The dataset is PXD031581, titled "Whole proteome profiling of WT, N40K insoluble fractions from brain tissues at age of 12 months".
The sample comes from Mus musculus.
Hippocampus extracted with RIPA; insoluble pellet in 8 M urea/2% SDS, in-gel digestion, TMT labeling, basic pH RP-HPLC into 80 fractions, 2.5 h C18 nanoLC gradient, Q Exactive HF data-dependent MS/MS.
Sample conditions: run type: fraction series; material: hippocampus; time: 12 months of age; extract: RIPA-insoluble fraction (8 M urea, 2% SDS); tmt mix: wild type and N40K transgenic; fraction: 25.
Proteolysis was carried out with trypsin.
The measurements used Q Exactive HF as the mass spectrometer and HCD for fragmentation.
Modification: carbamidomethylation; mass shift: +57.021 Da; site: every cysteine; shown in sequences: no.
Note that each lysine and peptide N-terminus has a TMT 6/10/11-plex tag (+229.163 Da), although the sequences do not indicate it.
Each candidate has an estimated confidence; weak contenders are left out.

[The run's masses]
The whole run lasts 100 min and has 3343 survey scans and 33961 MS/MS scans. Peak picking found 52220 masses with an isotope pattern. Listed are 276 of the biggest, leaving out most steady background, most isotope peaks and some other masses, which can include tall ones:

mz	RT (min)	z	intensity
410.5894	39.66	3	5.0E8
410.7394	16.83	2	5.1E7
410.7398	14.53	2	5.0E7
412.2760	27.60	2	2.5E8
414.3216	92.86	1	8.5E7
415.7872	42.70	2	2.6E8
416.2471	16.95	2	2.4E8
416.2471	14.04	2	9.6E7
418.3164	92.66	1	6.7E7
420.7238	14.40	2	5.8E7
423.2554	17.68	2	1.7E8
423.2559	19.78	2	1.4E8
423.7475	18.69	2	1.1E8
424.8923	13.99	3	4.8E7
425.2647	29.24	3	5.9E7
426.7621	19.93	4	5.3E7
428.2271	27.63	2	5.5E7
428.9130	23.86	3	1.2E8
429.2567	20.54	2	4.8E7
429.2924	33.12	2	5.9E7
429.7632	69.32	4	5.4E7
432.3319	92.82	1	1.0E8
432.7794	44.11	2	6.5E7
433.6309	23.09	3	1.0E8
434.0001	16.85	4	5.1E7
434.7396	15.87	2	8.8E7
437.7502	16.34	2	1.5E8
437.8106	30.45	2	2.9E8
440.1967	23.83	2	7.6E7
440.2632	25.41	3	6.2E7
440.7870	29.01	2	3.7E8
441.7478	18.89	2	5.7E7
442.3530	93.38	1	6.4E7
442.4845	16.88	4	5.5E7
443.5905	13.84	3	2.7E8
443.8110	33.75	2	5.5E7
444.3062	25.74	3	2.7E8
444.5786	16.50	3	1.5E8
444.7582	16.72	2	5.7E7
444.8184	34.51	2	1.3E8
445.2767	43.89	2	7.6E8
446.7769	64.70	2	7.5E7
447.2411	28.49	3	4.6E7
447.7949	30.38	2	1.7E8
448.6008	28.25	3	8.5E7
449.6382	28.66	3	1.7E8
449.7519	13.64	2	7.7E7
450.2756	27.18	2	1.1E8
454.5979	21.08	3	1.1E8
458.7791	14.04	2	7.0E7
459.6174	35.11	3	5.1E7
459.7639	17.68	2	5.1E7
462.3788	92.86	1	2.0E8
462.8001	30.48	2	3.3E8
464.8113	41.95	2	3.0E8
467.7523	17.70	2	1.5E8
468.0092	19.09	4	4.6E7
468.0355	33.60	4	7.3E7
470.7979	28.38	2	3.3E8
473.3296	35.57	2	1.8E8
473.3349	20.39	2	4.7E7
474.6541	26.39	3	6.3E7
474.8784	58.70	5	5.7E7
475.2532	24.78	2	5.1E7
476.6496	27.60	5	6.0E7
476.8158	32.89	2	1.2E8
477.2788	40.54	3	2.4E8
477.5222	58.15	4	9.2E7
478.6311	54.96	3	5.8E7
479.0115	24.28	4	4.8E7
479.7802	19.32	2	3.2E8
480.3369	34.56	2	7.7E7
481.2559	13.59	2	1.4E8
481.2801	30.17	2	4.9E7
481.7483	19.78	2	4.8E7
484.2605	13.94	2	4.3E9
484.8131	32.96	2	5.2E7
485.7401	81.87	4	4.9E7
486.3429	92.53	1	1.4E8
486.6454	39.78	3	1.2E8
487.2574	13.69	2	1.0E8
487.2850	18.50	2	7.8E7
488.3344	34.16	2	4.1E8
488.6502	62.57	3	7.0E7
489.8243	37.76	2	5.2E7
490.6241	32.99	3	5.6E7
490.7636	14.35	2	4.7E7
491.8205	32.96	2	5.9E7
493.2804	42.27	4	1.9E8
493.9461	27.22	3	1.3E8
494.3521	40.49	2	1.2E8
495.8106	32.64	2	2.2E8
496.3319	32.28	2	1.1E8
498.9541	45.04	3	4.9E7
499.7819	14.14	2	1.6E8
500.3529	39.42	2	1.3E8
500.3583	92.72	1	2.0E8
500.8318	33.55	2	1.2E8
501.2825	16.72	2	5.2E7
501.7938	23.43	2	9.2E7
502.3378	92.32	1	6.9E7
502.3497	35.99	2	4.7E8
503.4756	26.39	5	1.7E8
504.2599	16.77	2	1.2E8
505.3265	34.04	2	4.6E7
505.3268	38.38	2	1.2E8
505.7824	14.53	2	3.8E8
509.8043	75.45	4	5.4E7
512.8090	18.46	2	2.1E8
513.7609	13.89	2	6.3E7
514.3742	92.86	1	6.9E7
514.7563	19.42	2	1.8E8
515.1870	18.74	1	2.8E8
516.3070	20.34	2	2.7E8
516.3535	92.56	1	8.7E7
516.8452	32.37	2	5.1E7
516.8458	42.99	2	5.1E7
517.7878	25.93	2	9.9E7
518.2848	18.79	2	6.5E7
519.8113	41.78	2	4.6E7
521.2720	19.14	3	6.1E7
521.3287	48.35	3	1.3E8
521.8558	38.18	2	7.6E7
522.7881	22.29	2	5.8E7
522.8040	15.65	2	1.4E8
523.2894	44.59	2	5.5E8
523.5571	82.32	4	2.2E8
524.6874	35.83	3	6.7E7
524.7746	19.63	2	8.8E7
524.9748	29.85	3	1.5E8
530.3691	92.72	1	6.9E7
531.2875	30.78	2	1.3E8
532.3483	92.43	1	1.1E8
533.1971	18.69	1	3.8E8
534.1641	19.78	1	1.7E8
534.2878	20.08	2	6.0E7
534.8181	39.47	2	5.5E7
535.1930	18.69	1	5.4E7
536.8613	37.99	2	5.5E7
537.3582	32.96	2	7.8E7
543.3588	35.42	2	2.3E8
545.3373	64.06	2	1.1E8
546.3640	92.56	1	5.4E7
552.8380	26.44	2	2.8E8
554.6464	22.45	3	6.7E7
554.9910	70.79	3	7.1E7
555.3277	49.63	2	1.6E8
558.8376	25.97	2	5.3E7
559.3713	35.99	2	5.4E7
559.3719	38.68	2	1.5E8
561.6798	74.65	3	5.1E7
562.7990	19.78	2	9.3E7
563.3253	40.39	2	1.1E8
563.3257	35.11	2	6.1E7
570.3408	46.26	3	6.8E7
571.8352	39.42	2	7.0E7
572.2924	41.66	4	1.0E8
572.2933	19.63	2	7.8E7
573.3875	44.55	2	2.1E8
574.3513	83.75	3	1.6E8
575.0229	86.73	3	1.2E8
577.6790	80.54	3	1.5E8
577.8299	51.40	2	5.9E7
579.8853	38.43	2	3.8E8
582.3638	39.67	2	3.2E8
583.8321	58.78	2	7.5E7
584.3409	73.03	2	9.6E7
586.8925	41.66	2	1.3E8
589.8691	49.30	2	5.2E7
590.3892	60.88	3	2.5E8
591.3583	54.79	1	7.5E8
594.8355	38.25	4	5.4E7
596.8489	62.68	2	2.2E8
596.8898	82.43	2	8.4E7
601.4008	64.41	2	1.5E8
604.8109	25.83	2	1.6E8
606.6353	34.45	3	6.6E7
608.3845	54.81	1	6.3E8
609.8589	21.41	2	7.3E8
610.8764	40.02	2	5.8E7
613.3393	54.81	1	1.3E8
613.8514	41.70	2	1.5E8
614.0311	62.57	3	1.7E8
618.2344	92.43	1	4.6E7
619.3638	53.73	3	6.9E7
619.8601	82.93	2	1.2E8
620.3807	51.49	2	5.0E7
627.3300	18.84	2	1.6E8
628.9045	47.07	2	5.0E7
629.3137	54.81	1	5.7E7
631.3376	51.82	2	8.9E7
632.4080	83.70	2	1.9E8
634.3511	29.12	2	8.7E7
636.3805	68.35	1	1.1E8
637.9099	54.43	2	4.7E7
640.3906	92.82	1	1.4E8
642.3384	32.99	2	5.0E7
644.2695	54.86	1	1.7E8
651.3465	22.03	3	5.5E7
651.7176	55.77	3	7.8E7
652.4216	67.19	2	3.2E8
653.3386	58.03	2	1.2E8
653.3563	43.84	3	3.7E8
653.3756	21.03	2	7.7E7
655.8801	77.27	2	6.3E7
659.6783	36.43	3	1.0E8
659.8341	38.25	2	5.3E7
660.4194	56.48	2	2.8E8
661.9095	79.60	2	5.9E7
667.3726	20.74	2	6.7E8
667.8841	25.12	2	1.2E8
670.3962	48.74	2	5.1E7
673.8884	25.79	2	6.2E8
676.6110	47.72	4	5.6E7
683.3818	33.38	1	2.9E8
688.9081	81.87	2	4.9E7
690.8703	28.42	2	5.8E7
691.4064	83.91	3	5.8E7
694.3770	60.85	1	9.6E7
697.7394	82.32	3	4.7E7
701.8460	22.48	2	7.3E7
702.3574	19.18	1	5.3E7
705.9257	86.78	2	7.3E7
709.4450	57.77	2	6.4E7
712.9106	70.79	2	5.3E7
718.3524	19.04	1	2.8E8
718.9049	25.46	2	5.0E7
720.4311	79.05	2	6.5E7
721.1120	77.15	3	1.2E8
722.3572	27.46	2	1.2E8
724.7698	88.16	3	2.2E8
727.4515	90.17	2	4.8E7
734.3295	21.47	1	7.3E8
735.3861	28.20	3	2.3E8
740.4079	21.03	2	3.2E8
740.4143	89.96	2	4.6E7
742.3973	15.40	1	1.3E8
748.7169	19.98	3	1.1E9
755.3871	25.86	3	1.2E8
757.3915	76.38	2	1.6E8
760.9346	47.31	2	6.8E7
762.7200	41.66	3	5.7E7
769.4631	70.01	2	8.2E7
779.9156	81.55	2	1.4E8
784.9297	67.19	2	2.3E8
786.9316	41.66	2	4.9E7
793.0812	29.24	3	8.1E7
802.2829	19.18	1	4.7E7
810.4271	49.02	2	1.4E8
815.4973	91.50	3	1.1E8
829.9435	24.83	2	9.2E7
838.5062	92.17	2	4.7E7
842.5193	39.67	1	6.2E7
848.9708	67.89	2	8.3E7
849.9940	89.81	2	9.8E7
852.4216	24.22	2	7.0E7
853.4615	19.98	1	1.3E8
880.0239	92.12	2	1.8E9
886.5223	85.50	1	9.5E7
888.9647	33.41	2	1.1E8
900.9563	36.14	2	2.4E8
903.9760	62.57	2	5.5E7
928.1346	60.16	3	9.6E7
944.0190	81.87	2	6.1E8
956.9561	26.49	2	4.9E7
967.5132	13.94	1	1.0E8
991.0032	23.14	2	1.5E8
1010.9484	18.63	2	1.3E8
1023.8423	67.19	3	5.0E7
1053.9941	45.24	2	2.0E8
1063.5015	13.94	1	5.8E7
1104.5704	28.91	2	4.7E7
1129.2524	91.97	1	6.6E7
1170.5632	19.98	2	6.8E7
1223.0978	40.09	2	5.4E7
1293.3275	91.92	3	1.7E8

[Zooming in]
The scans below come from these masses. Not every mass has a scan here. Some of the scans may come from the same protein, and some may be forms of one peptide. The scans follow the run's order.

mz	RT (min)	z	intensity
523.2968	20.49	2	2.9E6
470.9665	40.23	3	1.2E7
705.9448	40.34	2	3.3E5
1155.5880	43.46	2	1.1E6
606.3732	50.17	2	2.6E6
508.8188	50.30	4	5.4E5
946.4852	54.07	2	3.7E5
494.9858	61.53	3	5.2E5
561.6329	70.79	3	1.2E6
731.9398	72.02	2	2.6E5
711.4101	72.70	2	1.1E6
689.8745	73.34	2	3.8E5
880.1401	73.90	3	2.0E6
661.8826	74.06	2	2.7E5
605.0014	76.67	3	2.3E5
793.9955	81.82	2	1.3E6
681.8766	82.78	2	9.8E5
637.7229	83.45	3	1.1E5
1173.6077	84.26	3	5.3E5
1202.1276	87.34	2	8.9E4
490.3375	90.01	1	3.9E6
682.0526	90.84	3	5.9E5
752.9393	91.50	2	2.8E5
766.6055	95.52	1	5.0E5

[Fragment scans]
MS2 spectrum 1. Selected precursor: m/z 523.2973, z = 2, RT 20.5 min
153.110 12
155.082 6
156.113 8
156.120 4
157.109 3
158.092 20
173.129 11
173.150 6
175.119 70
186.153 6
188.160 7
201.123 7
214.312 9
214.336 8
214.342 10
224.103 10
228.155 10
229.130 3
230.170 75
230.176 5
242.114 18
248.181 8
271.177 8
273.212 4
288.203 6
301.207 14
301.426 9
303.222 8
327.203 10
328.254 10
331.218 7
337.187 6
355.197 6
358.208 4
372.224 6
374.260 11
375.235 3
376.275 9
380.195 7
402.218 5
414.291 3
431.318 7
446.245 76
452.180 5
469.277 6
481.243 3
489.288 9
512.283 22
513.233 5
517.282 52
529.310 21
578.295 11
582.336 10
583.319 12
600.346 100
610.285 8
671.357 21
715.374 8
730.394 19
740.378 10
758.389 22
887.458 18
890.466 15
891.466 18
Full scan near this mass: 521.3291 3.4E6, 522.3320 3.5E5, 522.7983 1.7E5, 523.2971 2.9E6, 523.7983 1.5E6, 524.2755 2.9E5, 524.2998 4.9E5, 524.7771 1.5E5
Ions assigned:
175.119: y1 +R
288.203: y2 +I
375.235: y3 +S
529.310: y5 +PG
600.346: y6 +A
715.374: y7 +D
331.218: b1 +T
446.245: b2 +D
517.282: b3 +A
671.357: b5 +PG
758.389: b6 +S
157.109: y1-H2O
158.092: y1-NH3
271.177: y2-NH3
358.208: y3-NH3
512.283: y5-NH3
582.336: y6-H2O
583.319: y6-NH3
740.378: b6-H2O
303.222: a1
489.288: a3
730.394: a6
155.082: int. PG
173.129: int. SI-CO
201.123: int. SI
224.103: int. PGS-H2O
242.114: int. PGS
355.197: int. PGSI
230.170: tag ion
Likeliest peptide: TDAPGSIR
How sure: very strong, 99%
Next best: none close

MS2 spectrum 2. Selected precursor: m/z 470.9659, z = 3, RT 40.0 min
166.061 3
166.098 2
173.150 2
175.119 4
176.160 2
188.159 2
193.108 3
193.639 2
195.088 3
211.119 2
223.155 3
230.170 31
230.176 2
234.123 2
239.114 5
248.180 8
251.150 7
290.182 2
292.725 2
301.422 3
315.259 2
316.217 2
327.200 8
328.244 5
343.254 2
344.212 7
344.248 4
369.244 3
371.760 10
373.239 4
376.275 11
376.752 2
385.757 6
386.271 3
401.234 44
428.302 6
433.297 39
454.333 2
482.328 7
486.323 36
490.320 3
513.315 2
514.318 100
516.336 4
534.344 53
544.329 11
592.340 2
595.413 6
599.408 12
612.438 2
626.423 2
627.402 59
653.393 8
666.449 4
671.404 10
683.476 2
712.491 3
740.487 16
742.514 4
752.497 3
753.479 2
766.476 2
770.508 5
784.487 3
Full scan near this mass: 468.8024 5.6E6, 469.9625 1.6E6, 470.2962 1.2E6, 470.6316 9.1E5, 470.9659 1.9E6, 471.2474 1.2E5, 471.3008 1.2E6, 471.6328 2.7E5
Ions assigned:
376.275: y1 +K
433.297: y2 +G
534.344: y3 +T
671.404: y4 +H
784.487: y5 +L
344.212: b1 +N
401.234: b2 +G
514.318: b3 +L
627.402: b4 +I
740.487: b5 +L
516.336: y3-H2O
653.393: y4-H2O
327.200: y4-H2O++
766.476: y5-H2O
316.217: a1
373.239: a2
486.323: a3
599.408: a4
712.491: a5
211.119: int. HT-CO
223.155: int. LH-CO
239.114: int. HT
251.150: int. LH
230.170: tag ion
Likeliest peptide: NGLILHTGK
How sure: very strong, 99%
Next best: none close

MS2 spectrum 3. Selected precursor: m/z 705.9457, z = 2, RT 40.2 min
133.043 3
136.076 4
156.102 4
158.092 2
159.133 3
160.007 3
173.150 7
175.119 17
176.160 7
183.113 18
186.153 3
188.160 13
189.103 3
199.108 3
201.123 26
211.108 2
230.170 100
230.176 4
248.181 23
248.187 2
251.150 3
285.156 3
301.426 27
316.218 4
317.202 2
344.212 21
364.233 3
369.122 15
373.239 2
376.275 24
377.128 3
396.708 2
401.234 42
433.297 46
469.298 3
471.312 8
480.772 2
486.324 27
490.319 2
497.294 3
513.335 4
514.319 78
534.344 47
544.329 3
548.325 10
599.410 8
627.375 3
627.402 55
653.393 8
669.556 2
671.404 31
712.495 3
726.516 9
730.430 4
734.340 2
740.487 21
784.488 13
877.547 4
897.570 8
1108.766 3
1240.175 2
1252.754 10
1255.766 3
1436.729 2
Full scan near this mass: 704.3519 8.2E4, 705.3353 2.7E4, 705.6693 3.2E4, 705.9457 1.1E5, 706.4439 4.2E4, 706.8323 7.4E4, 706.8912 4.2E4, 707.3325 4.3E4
The same neutral mass as scan 2, at another charge and at about the same time. Shared peaks include scan 2's b3, b4, b5, y1, y2, y3, y4 and y5.
Ions assigned:
376.275: y1 +K
433.297: y2 +G
534.344: y3 +T
671.404: y4 +H
784.488: y5 +L
897.570: y6 +I
344.212: b1 +N
401.234: b2 +G
514.319: b3 +L
627.402: b4 +I
740.487: b5 +L
877.547: b6 +H
653.393: y4-H2O
497.294: b3-NH3
316.218: a1
373.239: a2
486.324: a3
599.410: a4
712.495: a5
251.150: int. LH
364.233: int. ILH
230.170: tag ion
Likeliest peptide: NGLILHTGK
How sure: very strong, 99%
Next best: none close

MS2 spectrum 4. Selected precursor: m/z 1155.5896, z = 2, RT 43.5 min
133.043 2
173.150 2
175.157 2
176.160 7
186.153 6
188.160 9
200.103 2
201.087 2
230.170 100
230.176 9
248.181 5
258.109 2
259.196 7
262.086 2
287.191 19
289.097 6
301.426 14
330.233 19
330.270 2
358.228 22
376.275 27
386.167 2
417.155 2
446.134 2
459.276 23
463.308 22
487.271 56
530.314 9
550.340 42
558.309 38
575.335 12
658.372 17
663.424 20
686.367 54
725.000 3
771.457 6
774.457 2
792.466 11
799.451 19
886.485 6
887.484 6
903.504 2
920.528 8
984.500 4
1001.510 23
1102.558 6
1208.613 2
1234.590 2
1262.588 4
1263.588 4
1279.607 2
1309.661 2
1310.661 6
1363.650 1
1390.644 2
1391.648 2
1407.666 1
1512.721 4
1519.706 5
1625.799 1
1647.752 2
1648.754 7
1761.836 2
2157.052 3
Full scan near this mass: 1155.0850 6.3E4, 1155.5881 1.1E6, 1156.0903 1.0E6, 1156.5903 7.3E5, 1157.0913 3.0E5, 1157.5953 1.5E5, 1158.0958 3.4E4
Ions assigned:
376.275: y1 +K
463.308: y2 +S
550.340: y3 +S
663.424: y4 +I
792.466: y5 +E
920.528: y6 +Q
1208.613: y8 +CQ
1309.661: y9 +T
287.191: b1 +G
358.228: b2 +A
487.271: b3 +E
558.309: b4 +A
686.367: b5 +Q
799.451: b6 +L
886.485: b7 +S
1001.510: b8 +D
1102.558: b9 +T
1262.588: b10 +C
1390.644: b11 +Q
1647.752: b13 +QE
774.457: y5-H2O
903.504: y6-NH3
1407.666: y10-NH3
259.196: a1
330.233: a2
459.276: a3
530.314: a4
658.372: a5
771.457: a6
1234.590: a10
200.103: int. AQ
201.087: int. AE
258.109: int. QE
262.086: int. TC
289.097: int. CQ
386.167: int. QQE
417.155: int. CQQ
133.043: imm. C(cam)
230.170: tag ion
887.484: b7 M+1
1263.588: b10 M+1
1391.648: b11 M+1
Likeliest peptide: GAEAQLSDTCQQEISSK
How sure: very strong, 99%
Next best: none close

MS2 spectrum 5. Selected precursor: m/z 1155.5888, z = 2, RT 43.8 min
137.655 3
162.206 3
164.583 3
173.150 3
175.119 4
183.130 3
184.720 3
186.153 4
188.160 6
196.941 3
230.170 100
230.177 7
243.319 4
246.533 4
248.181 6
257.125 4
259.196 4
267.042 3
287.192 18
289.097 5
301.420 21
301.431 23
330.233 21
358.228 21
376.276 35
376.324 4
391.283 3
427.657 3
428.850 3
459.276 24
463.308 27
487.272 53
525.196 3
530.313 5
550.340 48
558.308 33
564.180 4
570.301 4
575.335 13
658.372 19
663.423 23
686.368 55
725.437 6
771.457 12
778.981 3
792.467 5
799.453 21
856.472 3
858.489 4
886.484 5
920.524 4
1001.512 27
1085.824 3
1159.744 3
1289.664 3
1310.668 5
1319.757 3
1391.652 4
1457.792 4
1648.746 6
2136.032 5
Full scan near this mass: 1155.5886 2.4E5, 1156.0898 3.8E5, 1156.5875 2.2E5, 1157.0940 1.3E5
Same precursor as scan 4 and at about the same time. Shared peaks include that scan's b7, b8, y1, y2, y3, y4, y5 and y6.
Ions assigned:
376.276: y1 +K
463.308: y2 +S
550.340: y3 +S
663.423: y4 +I
792.467: y5 +E
920.524: y6 +Q
287.192: b1 +G
358.228: b2 +A
487.272: b3 +E
558.308: b4 +A
686.368: b5 +Q
799.453: b6 +L
886.484: b7 +S
1001.512: b8 +D
259.196: a1
330.233: a2
459.276: a3
530.313: a4
658.372: a5
771.457: a6
858.489: a7
257.125: int. QQ
289.097: int. CQ
230.170: tag ion
Likeliest peptide: GAEAQLSDTCQQEISSK
How sure: very strong, 99%
Next best: none close

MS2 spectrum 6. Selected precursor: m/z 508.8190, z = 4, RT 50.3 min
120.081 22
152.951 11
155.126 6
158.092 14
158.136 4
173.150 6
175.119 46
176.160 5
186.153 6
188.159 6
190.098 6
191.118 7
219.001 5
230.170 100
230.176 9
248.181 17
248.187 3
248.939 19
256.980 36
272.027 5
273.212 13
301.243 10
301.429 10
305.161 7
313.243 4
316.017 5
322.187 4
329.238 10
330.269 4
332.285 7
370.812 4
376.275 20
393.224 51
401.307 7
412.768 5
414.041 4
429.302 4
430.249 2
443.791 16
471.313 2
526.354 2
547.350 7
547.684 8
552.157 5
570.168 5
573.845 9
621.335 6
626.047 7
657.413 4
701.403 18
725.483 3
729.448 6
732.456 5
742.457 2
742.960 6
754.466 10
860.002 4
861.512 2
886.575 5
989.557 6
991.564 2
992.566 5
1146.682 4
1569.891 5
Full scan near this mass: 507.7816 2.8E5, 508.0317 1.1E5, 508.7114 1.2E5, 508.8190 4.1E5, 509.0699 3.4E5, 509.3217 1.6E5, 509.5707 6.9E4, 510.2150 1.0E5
Ions assigned:
175.119: y1 +R
322.187: y2 +F
393.224: y3 +A
621.335: y5 +ID
1146.682: y8 +PAK
573.845: y8++
329.238: b1 +V
886.575: b4 +KAE
443.791: b4++
471.313: b7+++ +PAK
547.350: b9+++ +ID
158.092: y1-NH3
305.161: y2-NH3
301.243: a1
526.354: int. PAK
657.413: int. AKID
754.466: int. PAKID
120.081: imm. F
230.170: tag ion
547.684: b9+++ M+1
Likeliest peptide: VKAEPAKIDAFR
How sure: very strong, 99%
Next best: none close

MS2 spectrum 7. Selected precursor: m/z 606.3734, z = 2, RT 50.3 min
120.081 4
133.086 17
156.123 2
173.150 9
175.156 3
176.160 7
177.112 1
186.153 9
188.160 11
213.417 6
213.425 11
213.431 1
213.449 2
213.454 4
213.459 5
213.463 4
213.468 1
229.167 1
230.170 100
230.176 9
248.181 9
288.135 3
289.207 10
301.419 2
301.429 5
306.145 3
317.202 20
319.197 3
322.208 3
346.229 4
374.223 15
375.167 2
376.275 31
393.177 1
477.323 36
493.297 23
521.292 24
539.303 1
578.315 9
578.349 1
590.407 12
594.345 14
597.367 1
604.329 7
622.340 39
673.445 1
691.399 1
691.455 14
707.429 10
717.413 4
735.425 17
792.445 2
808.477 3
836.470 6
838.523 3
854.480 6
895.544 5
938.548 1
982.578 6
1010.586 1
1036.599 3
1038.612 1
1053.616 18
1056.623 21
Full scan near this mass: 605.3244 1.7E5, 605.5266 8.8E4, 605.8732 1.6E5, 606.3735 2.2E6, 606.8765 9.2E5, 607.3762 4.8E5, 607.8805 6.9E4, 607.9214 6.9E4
Ions assigned:
376.275: y1 +K
477.323: y2 +T
590.407: y3 +I
691.455: y4 +T
346.229: y4++
838.523: y5 +F
895.544: y6 +G
317.202: b1 +S
374.223: b2 +G
521.292: b3 +F
622.340: b4 +T
735.425: b5 +I
836.470: b6 +T
673.445: y4-H2O
604.329: b4-H2O
717.413: b5-H2O
289.207: a1
493.297: a3
594.345: a4
707.429: a5
808.477: a6
597.367: p-H2O++
288.135: int. GFT-H2O
306.145: int. GFT
120.081: imm. F
230.170: tag ion
Likeliest peptide: SGFTITK
How sure: very strong, 99%
Next best: none close

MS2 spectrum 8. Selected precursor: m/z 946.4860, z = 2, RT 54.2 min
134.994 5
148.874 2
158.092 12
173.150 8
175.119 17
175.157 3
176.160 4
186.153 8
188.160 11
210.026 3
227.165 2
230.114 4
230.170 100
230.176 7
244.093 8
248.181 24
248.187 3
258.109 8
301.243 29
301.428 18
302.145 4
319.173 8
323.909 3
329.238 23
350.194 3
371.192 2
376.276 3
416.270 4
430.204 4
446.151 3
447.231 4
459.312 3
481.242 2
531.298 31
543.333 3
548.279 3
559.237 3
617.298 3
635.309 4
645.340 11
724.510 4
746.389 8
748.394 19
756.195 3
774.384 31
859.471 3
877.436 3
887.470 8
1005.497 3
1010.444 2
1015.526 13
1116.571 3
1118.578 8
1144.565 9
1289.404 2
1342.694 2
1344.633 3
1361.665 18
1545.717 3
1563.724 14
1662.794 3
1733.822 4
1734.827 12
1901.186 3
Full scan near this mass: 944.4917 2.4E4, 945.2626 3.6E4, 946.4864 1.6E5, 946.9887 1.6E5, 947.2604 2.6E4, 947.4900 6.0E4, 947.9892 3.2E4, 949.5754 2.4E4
Ions assigned:
175.119: y1 +R
319.173: y3 +GS
447.231: y4 +Q
548.279: y5 +T
635.309: y6 +S
748.394: y7 +L
877.436: y8 +E
1005.497: y9 +Q
1118.578: y10 +L
1361.665: y12 +NE
1563.724: y14 +SD
329.238: b1 +V
416.270: b2 +S
531.298: b3 +D
645.340: b4 +N
774.384: b5 +E
887.470: b6 +L
1015.526: b7 +Q
1144.565: b8 +E
158.092: y1-NH3
302.145: y3-NH3
430.204: y4-NH3
617.298: y6-H2O
1344.633: y12-NH3
1545.717: y14-H2O
301.243: a1
746.389: a5
859.471: a6
1116.571: a8
230.114: int. TQ
244.093: int. NE
258.109: int. QE
371.192: int. ELQ
446.151: int. SDNE
230.170: tag ion
Likeliest peptide: VSDNELQELSTQGSR
How sure: very strong, 99%
Next best: none close

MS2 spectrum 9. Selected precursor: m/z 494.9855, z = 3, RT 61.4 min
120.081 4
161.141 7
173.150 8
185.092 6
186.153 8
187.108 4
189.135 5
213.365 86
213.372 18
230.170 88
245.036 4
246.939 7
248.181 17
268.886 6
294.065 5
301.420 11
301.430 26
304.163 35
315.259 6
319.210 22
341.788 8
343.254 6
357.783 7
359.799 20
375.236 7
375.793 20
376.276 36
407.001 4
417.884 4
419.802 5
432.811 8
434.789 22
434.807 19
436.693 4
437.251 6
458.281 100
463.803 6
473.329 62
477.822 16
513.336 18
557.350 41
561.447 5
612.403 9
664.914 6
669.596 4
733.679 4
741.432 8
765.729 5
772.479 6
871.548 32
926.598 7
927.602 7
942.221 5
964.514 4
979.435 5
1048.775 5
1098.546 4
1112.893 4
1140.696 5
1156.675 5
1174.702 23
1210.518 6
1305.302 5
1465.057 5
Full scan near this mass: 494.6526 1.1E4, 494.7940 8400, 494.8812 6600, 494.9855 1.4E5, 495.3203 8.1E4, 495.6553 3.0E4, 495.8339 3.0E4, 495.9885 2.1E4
Ions assigned:
376.276: y1 +K
473.329: y2 +P
926.598: y6
463.803: y6++
513.336: y7++ +V
1140.696: y8 +D
343.254: b1 +I
458.281: b2 +D
557.350: b3 +V
741.432: b5 +PS
612.403: y3-NH3
315.259: a1
230.170: tag ion
927.602: y6 M+1
Likeliest peptide: IDVPSLRPK
How sure: very strong, 99%
Next best: none close

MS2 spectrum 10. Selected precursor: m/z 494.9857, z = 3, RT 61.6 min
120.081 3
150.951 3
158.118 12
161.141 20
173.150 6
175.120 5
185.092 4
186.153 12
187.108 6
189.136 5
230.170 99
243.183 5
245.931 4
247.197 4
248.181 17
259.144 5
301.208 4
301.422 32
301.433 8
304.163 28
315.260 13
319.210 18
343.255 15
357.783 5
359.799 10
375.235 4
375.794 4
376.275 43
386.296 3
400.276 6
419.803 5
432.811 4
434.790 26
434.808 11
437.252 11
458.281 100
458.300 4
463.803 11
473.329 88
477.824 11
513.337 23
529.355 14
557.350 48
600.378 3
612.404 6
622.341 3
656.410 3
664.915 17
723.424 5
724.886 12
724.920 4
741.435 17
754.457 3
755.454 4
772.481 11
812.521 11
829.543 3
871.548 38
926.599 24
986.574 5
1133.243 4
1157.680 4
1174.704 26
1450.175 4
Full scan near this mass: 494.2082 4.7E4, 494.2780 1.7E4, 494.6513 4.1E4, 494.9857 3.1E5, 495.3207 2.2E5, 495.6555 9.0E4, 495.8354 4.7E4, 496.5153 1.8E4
The same precursor as scan 9 and at about the same time. Shared peaks include scan 9's b2, b3, b5, y1, y2, y6, y6++ and y7++.
Ions assigned:
376.275: y1 +K
473.329: y2 +P
829.543: y5 +SLR
926.599: y6 +P
463.803: y6++
513.337: y7++ +V
343.255: b1 +I
458.281: b2 +D
557.350: b3 +V
741.435: b5 +PS
612.404: y3-NH3
812.521: y5-NH3
723.424: b5-H2O
315.260: a1
529.355: a3
185.092: int. PS
230.170: tag ion
Likeliest peptide: IDVPSLRPK
How sure: very strong, 99%
Next best: none close

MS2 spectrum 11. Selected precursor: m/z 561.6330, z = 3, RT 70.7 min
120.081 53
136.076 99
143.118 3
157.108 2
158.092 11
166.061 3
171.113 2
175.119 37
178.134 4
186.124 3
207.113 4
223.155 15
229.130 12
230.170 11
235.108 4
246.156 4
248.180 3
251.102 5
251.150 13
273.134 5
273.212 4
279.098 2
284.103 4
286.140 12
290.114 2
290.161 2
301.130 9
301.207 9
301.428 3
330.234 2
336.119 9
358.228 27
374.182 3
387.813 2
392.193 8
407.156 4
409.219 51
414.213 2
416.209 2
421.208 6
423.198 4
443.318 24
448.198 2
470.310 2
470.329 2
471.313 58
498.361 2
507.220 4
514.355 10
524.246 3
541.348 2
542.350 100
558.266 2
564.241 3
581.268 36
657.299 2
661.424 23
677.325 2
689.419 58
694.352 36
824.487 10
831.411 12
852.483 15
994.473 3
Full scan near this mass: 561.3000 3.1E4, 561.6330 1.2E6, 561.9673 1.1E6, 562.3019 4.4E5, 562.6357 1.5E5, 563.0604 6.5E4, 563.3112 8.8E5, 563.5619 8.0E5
Ions assigned:
175.119: y1 +R
246.156: y2 +A
409.219: y3 +Y
524.246: y4 +D
581.268: y5 +G
694.352: y6 +L
831.411: y7 +H
416.209: y7++
994.473: y8 +Y
301.207: b1 +A
358.228: b2 +G
471.313: b3 +I
542.350: b4 +A
689.419: b5 +F
852.483: b6 +Y
157.108: y1-H2O
158.092: y1-NH3
229.130: y2-NH3
392.193: y3-NH3
507.220: y4-NH3
564.241: y5-NH3
677.325: y6-NH3
273.212: a1
330.234: a2
443.318: a3
514.355: a4
661.424: a5
824.487: a6
143.118: int. GI-CO
171.113: int. GI
207.113: int. YA-CO
223.155: int. HL-CO
235.108: int. YA
251.102: int. DY-CO
251.150: int. HL
273.134: int. YH-CO
279.098: int. DY
286.140: int. LGD
301.130: int. YH
336.119: int. GDY
407.156: int. GDYA
414.213: int. YHL
423.198: int. HLGD
448.198: int. FYH
120.081: imm. F
136.076: imm. Y
230.170: tag ion
Likeliest peptide: AGIAFYHLGDYAR
How sure: very strong, 99%
Next best: none close

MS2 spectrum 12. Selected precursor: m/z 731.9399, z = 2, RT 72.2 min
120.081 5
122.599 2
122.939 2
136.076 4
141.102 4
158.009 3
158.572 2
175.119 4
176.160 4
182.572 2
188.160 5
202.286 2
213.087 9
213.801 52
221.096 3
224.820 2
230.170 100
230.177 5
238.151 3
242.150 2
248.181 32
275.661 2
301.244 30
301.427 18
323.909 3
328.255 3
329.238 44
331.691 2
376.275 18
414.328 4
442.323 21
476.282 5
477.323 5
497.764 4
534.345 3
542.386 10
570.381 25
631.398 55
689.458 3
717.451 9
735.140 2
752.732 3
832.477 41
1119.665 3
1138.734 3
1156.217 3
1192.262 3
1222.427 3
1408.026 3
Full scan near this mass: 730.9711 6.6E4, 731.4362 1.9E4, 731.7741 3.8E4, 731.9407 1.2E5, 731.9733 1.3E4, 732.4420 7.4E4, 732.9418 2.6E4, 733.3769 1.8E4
Ions assigned:
376.275: y1 +K
477.323: y2 +T
534.345: y3 +G
631.398: y4 +P
329.238: b1 +V
442.323: b2 +L
570.381: b3 +Q
717.451: b4 +F
832.477: b5 +D
301.244: a1
414.328: a2
542.386: a3
689.458: a4
213.087: int. DP
242.150: int. LQ
120.081: imm. F
230.170: tag ion
Likeliest peptide: VLQFDPGTK
How sure: very strong, 99%
Next best: none close

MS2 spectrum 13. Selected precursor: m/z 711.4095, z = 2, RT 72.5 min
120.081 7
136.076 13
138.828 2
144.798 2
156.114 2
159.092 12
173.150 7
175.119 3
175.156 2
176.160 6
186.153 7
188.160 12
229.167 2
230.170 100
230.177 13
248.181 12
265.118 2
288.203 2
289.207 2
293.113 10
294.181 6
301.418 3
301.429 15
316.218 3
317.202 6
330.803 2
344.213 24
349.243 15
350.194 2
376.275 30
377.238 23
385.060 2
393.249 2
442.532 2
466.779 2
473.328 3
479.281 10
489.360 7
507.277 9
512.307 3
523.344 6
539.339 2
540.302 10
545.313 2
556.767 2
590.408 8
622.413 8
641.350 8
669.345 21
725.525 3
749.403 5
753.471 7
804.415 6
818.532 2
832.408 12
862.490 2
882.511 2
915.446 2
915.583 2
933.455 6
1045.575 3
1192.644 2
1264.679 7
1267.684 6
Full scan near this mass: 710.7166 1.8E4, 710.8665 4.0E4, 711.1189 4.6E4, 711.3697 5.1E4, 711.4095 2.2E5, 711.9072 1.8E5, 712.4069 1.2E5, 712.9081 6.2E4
Ions assigned:
376.275: y1 +K
489.360: y2 +L
590.408: y3 +T
753.471: y4 +Y
882.511: y5 +E
1045.575: y6 +Y
377.238: b1 +F
540.302: b2 +Y
669.345: b3 +E
832.408: b4 +Y
933.455: b5 +T
915.446: b5-H2O
349.243: a1
512.307: a2
641.350: a3
804.415: a4
120.081: imm. F
136.076: imm. Y
230.170: tag ion
Likeliest peptide: FYEYTLK
How sure: very strong, 99%
Next best: none close

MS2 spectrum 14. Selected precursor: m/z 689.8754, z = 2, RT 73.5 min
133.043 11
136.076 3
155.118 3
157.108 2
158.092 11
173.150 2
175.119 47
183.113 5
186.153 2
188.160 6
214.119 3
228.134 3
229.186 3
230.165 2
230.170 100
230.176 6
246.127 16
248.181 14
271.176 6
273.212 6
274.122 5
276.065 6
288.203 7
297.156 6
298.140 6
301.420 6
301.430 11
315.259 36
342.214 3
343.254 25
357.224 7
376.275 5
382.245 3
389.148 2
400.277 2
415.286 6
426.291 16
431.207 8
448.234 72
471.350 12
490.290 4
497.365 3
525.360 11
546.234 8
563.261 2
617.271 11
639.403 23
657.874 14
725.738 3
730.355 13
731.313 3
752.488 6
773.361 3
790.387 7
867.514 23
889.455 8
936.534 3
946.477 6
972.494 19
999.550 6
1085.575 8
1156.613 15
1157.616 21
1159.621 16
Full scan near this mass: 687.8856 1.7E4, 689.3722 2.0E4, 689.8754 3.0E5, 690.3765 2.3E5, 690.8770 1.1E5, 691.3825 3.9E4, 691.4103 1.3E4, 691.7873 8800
Ions assigned:
175.119: y1 +R
288.203: y2 +I
448.234: y3 +C
563.261: y4 +D
790.387: y6 +NL
889.455: y7 +V
343.254: b1 +L
490.290: b2 +M[Oxidation]
157.108: y1-H2O
158.092: y1-NH3
271.176: y2-NH3
431.207: y3-NH3
546.234: y4-NH3
773.361: y6-NH3
972.494: y8-CH4SO
426.291: b2-CH4SO
525.360: b3-CH4SO
639.403: b4-CH4SO
752.488: b5-CH4SO
867.514: b6-CH4SO
315.259: a1
657.874: p-CH4SO++
389.148: int. LDC
133.043: imm. C(cam)
230.170: tag ion
Likeliest peptide: LM[Oxidation]VNLDCIR
How sure: very strong, 99%
Next best: none close

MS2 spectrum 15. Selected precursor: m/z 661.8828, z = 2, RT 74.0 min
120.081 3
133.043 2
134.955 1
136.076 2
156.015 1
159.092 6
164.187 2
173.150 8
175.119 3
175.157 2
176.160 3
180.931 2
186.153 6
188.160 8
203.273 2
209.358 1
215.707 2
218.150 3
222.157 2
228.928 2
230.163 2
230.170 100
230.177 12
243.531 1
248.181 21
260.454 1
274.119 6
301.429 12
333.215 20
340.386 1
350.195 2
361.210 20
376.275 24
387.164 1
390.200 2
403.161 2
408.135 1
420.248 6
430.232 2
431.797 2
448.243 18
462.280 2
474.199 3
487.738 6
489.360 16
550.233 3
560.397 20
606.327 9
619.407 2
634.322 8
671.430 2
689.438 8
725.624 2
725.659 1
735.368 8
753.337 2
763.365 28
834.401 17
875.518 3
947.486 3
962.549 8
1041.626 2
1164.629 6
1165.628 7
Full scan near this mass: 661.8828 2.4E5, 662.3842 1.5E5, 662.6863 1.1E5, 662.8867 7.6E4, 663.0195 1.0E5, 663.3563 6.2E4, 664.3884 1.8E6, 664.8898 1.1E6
Ions assigned:
376.275: y1 +K
489.360: y2 +L
560.397: y3 +A
689.438: y4 +E
875.518: y5 +W
962.549: y6 +S
361.210: b1 +M
448.243: b2 +S
634.322: b3 +W
763.365: b4 +E
834.401: b5 +A
947.486: b6 +L
671.430: y4-H2O
430.232: b2-H2O
333.215: a1
420.248: a2
606.327: a3
735.368: a4
274.119: int. SW
387.164: int. WEA
403.161: int. SWE
474.199: int. SWEA
159.092: imm. W
230.170: tag ion
Likeliest peptide: MSWEALK
How sure: very strong, 99%
Next best: none close

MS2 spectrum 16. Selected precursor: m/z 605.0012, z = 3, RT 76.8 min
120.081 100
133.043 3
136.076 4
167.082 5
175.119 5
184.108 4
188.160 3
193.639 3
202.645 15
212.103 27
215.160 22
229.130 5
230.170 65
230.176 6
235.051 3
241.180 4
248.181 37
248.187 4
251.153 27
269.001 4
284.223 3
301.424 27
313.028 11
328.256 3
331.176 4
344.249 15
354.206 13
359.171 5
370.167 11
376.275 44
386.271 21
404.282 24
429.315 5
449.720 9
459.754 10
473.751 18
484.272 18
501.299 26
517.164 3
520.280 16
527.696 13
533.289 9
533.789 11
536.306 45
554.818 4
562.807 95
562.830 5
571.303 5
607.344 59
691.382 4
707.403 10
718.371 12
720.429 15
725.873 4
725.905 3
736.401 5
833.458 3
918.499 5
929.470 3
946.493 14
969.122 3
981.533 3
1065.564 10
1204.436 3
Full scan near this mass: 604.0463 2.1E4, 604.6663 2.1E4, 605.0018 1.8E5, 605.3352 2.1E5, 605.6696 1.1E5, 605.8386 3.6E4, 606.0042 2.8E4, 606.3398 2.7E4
Ions assigned:
376.275: y1 +K
536.306: y2 +C
607.344: y3 +A
720.429: y4 +L
981.533: y6 +NF
386.271: b1 +R
193.639: b1++
501.299: b2 +D
251.153: b2++
946.493: b6
473.751: b6++
484.272: b2-NH3
571.303: b3-NH3
718.371: b4-NH3
929.470: b6-NH3
918.499: a6
184.108: int. PN-CO
212.103: int. PN
359.171: int. FPN
120.081: imm. F
133.043: imm. C(cam)
230.170: tag ion
Likeliest peptide: RDSFPNFLACK
How sure: very strong, 99%
Next best: none close

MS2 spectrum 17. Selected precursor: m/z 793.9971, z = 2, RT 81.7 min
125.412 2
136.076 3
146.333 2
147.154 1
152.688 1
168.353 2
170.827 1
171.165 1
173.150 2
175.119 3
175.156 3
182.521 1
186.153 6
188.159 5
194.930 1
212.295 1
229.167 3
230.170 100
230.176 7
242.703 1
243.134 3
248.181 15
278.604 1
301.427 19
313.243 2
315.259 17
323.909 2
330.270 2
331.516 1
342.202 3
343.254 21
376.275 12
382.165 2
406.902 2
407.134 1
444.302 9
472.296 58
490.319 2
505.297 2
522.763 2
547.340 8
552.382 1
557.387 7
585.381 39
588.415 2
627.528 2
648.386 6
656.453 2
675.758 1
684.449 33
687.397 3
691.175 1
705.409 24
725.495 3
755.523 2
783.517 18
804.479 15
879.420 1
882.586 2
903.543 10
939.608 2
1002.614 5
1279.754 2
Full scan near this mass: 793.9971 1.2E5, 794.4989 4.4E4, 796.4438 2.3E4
Ions assigned:
376.275: y1 +K
490.319: y2 +N
547.340: y3 +G
648.386: y4 +T
705.409: y5 +G
804.479: y6 +V
903.543: y7 +V
1002.614: y8 +V
343.254: b1 +I
472.296: b2 +E
585.381: b3 +I
684.449: b4 +V
783.517: b5 +V
882.586: b6 +V
939.608: b7 +G
687.397: y5-H2O
315.259: a1
444.302: a2
557.387: a3
656.453: a4
755.523: a5
243.134: int. EI
342.202: int. EIV
230.170: tag ion
Likeliest peptide: IEIVVVGTGNK
How sure: very strong, 99%
Next best: none close

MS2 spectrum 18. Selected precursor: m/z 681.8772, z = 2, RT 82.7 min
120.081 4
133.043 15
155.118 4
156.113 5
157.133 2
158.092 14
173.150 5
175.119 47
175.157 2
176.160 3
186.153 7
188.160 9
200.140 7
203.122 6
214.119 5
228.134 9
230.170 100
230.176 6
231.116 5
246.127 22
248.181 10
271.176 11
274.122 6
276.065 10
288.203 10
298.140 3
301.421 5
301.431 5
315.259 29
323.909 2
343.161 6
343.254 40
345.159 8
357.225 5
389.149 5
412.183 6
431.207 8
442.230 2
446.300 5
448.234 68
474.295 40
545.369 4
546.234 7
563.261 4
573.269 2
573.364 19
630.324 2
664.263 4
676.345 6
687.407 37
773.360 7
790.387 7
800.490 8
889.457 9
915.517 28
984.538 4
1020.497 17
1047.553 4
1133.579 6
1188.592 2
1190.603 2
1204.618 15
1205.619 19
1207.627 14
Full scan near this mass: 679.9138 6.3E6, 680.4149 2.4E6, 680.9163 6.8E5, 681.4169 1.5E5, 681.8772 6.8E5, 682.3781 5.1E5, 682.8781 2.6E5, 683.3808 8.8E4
Against scan 14, this peptide measures about 16.00 Da lighter. The peaks in common include that scan's b1, y1, y2, y3, y4, y6 and y7. Moved by the same mass: that scan's b2 to 474.295.
Ions assigned:
175.119: y1 +R
288.203: y2 +I
448.234: y3 +C
563.261: y4 +D
676.345: y5 +L
790.387: y6 +N
889.457: y7 +V
1020.497: y8 +M
343.254: b1 +L
474.295: b2 +M
573.364: b3 +V
687.407: b4 +N
800.490: b5 +L
915.517: b6 +D
158.092: y1-NH3
271.176: y2-NH3
431.207: y3-NH3
546.234: y4-NH3
773.360: y6-NH3
315.259: a1
446.300: a2
545.369: a3
200.140: int. NL-CO
203.122: int. MV-CO
214.119: int. VN
228.134: int. NL
231.116: int. MV
246.127: int. CI-CO
274.122: int. CI
276.065: int. DC
343.161: int. NLD
345.159: int. MVN
389.149: int. LDC
442.230: int. VNLD
133.043: imm. C(cam)
230.170: tag ion
Likeliest peptide: LMVNLDCIR
How sure: very strong, 99%
Next best: none close

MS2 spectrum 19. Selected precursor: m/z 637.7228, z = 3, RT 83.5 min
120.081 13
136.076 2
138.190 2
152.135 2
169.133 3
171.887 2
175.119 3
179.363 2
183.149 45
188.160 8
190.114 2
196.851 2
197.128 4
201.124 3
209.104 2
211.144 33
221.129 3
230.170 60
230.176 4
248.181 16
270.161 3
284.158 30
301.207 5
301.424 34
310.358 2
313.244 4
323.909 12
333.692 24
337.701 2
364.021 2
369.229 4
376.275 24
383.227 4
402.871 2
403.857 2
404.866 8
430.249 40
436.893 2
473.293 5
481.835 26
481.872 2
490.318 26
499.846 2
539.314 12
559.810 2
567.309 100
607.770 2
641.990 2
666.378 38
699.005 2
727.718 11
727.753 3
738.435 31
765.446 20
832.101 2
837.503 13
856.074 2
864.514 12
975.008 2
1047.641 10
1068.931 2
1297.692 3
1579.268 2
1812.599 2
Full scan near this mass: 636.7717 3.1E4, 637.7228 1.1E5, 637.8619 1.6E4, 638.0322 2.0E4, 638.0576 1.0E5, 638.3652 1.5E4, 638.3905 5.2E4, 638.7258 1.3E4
Ions assigned:
376.275: y1 +K
490.318: y2 +N
738.435: y4 +TF
837.503: y5 +V
1047.641: y7 +PI
301.207: b1 +A
430.249: b2 +E
567.309: b3 +H
284.158: b3++
666.378: b4 +V
333.692: b4++
765.446: b5 +V
383.227: b5++
864.514: b6 +V
473.293: y2-NH3
539.314: a3
169.133: int. VP-CO
183.149: int. PI-CO
197.128: int. VP
201.124: int. VT
211.144: int. PI
120.081: imm. F
230.170: tag ion
Likeliest peptide: AEHVVVPIVTFNK
How sure: very strong, 99%
Next best: none close

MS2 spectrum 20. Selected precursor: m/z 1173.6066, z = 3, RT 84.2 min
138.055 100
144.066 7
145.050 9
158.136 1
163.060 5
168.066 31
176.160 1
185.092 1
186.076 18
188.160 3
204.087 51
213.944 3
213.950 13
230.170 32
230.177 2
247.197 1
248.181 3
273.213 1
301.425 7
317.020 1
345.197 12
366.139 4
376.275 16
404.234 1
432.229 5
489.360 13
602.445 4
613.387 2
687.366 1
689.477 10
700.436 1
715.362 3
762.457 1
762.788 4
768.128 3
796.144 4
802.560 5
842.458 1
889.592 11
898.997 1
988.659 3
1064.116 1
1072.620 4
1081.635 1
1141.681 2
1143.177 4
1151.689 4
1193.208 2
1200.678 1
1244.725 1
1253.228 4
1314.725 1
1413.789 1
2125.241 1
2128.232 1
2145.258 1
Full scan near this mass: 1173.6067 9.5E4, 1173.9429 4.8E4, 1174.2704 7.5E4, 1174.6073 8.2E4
Ions assigned:
376.275: y1 +K
489.360: y2 +L
602.445: y3 +I
689.477: y4 +S
802.560: y5 +L
889.592: y6 +S
988.659: y7 +V
345.197: b1 +D
432.229: b2 +S
715.362: b4 +PW
1072.620: b5 +K
1200.678: b6 +Q
1314.725: b7 +N
1413.789: b8 +V
842.458: b11-NH3++
898.997: b12-NH3++
404.234: a2
687.366: a4
138.055: oxonium HexNAc fragment
144.066: oxonium HexNAc fragment
168.066: oxonium HexNAc-2H2O
186.076: oxonium HexNAc-H2O
204.087: oxonium HexNAc
366.139: oxonium HexHexNAc
768.128: Y0+++
1151.689: Y0++
1253.228: Y1++
185.092: int. SP
230.170: tag ion
Likeliest peptide: DSPWKQN[Glycan:HexNAc2Hex5]VSLSILK
How sure: strong, 90%
Next best: none close

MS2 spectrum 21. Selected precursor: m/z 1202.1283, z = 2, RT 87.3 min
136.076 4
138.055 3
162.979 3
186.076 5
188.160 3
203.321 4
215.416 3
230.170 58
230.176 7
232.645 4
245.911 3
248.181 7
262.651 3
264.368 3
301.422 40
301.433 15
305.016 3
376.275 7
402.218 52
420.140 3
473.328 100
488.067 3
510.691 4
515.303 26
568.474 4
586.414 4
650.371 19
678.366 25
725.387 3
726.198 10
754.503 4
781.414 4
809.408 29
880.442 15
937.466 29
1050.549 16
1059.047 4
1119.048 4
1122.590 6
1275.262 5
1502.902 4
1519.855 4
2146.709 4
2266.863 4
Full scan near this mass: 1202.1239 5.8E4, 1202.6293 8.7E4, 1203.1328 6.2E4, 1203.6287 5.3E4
Ions assigned:
376.275: y1 +K
473.328: y2 +P
586.414: y3 +L
402.218: b2 +GD
515.303: b3 +L
678.366: b4 +Y
809.408: b5 +M
880.442: b6 +A
937.466: b7 +G
1050.549: b8 +L
725.387: y11-NH3++
650.371: a4
781.414: a5
136.076: imm. Y
230.170: tag ion
Likeliest peptide: GDLYMAGLAQGM[Oxidation]YSNLPK
How sure: very strong, 99%
Next best: none close

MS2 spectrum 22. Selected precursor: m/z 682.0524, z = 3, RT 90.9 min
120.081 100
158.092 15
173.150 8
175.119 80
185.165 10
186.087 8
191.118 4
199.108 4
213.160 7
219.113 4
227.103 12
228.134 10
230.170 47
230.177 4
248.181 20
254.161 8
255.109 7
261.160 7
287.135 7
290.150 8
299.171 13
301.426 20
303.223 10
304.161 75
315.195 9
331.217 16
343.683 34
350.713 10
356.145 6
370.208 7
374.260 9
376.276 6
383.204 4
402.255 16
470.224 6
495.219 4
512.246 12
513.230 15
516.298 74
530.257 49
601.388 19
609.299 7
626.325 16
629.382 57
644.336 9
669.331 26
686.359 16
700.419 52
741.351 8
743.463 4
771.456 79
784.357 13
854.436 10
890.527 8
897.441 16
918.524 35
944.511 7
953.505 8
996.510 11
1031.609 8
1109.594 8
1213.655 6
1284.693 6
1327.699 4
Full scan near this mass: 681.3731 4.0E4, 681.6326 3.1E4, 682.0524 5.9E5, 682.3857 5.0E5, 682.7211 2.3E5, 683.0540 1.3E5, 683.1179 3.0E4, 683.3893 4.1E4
Ions assigned:
175.119: y1 +R
304.161: y2 +E
530.257: y4 +PE
686.359: y5 +R
343.683: y5++
331.217: b1 +T
402.255: b2 +A
516.298: b3 +N
629.382: b4 +L
700.419: b5 +A
771.456: b6 +A
918.524: b7 +F
1031.609: b8 +L
158.092: y1-NH3
287.135: y2-NH3
512.246: y4-H2O
513.230: y4-NH3
669.331: y5-NH3
784.357: y6-NH3
897.441: y7-NH3
996.510: y8-NH3
1109.594: y9-NH3
1327.699: y11-NH3
303.223: a1
374.260: a2
601.388: a4
743.463: a6
890.527: a7
185.165: int. LV-CO
186.087: int. AN
191.118: int. AF-CO
199.108: int. PE-CO
213.160: int. LV
219.113: int. AF
227.103: int. PE
228.134: int. NL
254.161: int. RP
261.160: int. FL
290.150: int. AAF
299.171: int. ANL
356.145: int. PEE
370.208: int. ANLA
383.204: int. RPE
120.081: imm. F
230.170: tag ion
Likeliest peptide: TANLAAFLVLDRPEER
How sure: very strong, 99%
Next best: none close

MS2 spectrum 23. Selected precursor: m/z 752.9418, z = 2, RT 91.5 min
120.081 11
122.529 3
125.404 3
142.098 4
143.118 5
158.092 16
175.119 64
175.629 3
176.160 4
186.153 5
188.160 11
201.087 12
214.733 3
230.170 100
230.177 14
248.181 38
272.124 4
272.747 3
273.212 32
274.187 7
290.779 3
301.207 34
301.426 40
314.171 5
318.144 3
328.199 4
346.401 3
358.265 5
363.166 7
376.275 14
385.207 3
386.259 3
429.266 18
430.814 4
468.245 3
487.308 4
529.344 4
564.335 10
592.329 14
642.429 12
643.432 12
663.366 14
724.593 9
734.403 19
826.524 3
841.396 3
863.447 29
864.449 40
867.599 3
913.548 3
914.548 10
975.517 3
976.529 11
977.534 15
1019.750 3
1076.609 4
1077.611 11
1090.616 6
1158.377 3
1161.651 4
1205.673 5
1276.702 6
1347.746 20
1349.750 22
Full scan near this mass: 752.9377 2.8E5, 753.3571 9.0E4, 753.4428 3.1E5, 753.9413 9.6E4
Ions assigned:
175.119: y1 +R
274.187: y2 +V
529.344: y5 +LAA
642.429: y6 +L
913.548: y9 +AAE
1076.609: y10 +Y
301.207: b1 +A
429.266: b2 +Q
592.329: b3 +Y
663.366: b4 +A
734.403: b5 +A
863.447: b6 +E
976.529: b7 +L
158.092: y1-NH3
328.199: y3-NH3
273.212: a1
564.335: a3
272.124: int. AAE
314.171: int. AEL
363.166: int. QYA
385.207: int. AAEL
230.170: tag ion
Likeliest peptide: AQYAAELLAAVR
How sure: very strong, 99%
Next best: none close

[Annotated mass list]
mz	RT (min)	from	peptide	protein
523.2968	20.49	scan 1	TDAPGSIR	Nme7
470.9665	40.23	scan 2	NGLILHTGK	Nrxn3
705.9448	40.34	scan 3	NGLILHTGK	Nrxn3
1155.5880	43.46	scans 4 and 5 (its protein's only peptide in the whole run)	GAEAQLSDTCQQEISSK	Arhgap33 (rests on one peptide)
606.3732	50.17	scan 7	SGFTITK	Nme7
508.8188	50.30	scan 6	VKAEPAKIDAFR	Pgk1
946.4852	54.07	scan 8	VSDNELQELSTQGSR	Clu
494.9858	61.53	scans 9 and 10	IDVPSLRPK	Tgm3
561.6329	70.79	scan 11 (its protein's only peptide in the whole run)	AGIAFYHLGDYAR	Ttc9b (rests on one peptide)
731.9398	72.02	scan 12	VLQFDPGTK	Grin1
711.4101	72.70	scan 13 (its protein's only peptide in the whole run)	FYEYTLK	Slc9a6 (rests on one peptide)
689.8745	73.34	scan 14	LM[Oxidation]VNLDCIR	Nrxn3
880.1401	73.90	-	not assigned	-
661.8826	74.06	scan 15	MSWEALK	Cwc22
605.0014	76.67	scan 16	RDSFPNFLACK	Ndufb7
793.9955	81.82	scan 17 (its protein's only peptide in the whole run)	IEIVVVGTGNK	Ndufaf3 (rests on one peptide)
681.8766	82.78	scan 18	LMVNLDCIR	Nrxn3
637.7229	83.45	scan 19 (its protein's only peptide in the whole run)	AEHVVVPIVTFNK	Morc3 (rests on one peptide)
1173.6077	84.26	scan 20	DSPWKQN[Glycan:HexNAc2Hex5]VSLSILK	Grin1
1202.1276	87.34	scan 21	GDLYMAGLAQGM[Oxidation]YSNLPK	Nrxn3
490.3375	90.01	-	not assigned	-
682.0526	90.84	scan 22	TANLAAFLVLDRPEER	Grin1
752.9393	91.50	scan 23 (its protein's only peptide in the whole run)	AQYAAELLAAVR	Klhl29 (rests on one peptide)
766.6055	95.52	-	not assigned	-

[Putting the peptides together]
- Scans 1 and 7: 2 peptides of Nucleoside diphosphate kinase homolog 7 (Nme7, Q9QXL8). These scans cover residues 135-141 and 205-212 of its 395 residues.
- Scans 2, 3, 14, 18 and 21: 3 peptides of Neurexin-3 (Nrxn3, Q6P9K9). These scans cover residues 293-301, 745-753 and 990-1007 of its 1571 residues.
- Scans 12, 20 and 22: 3 peptides of Glutamate receptor ionotropic, NMDA 1 (Grin1, P35438). These scans cover residues 194-202, 648-663 and 765-778 of its 938 residues.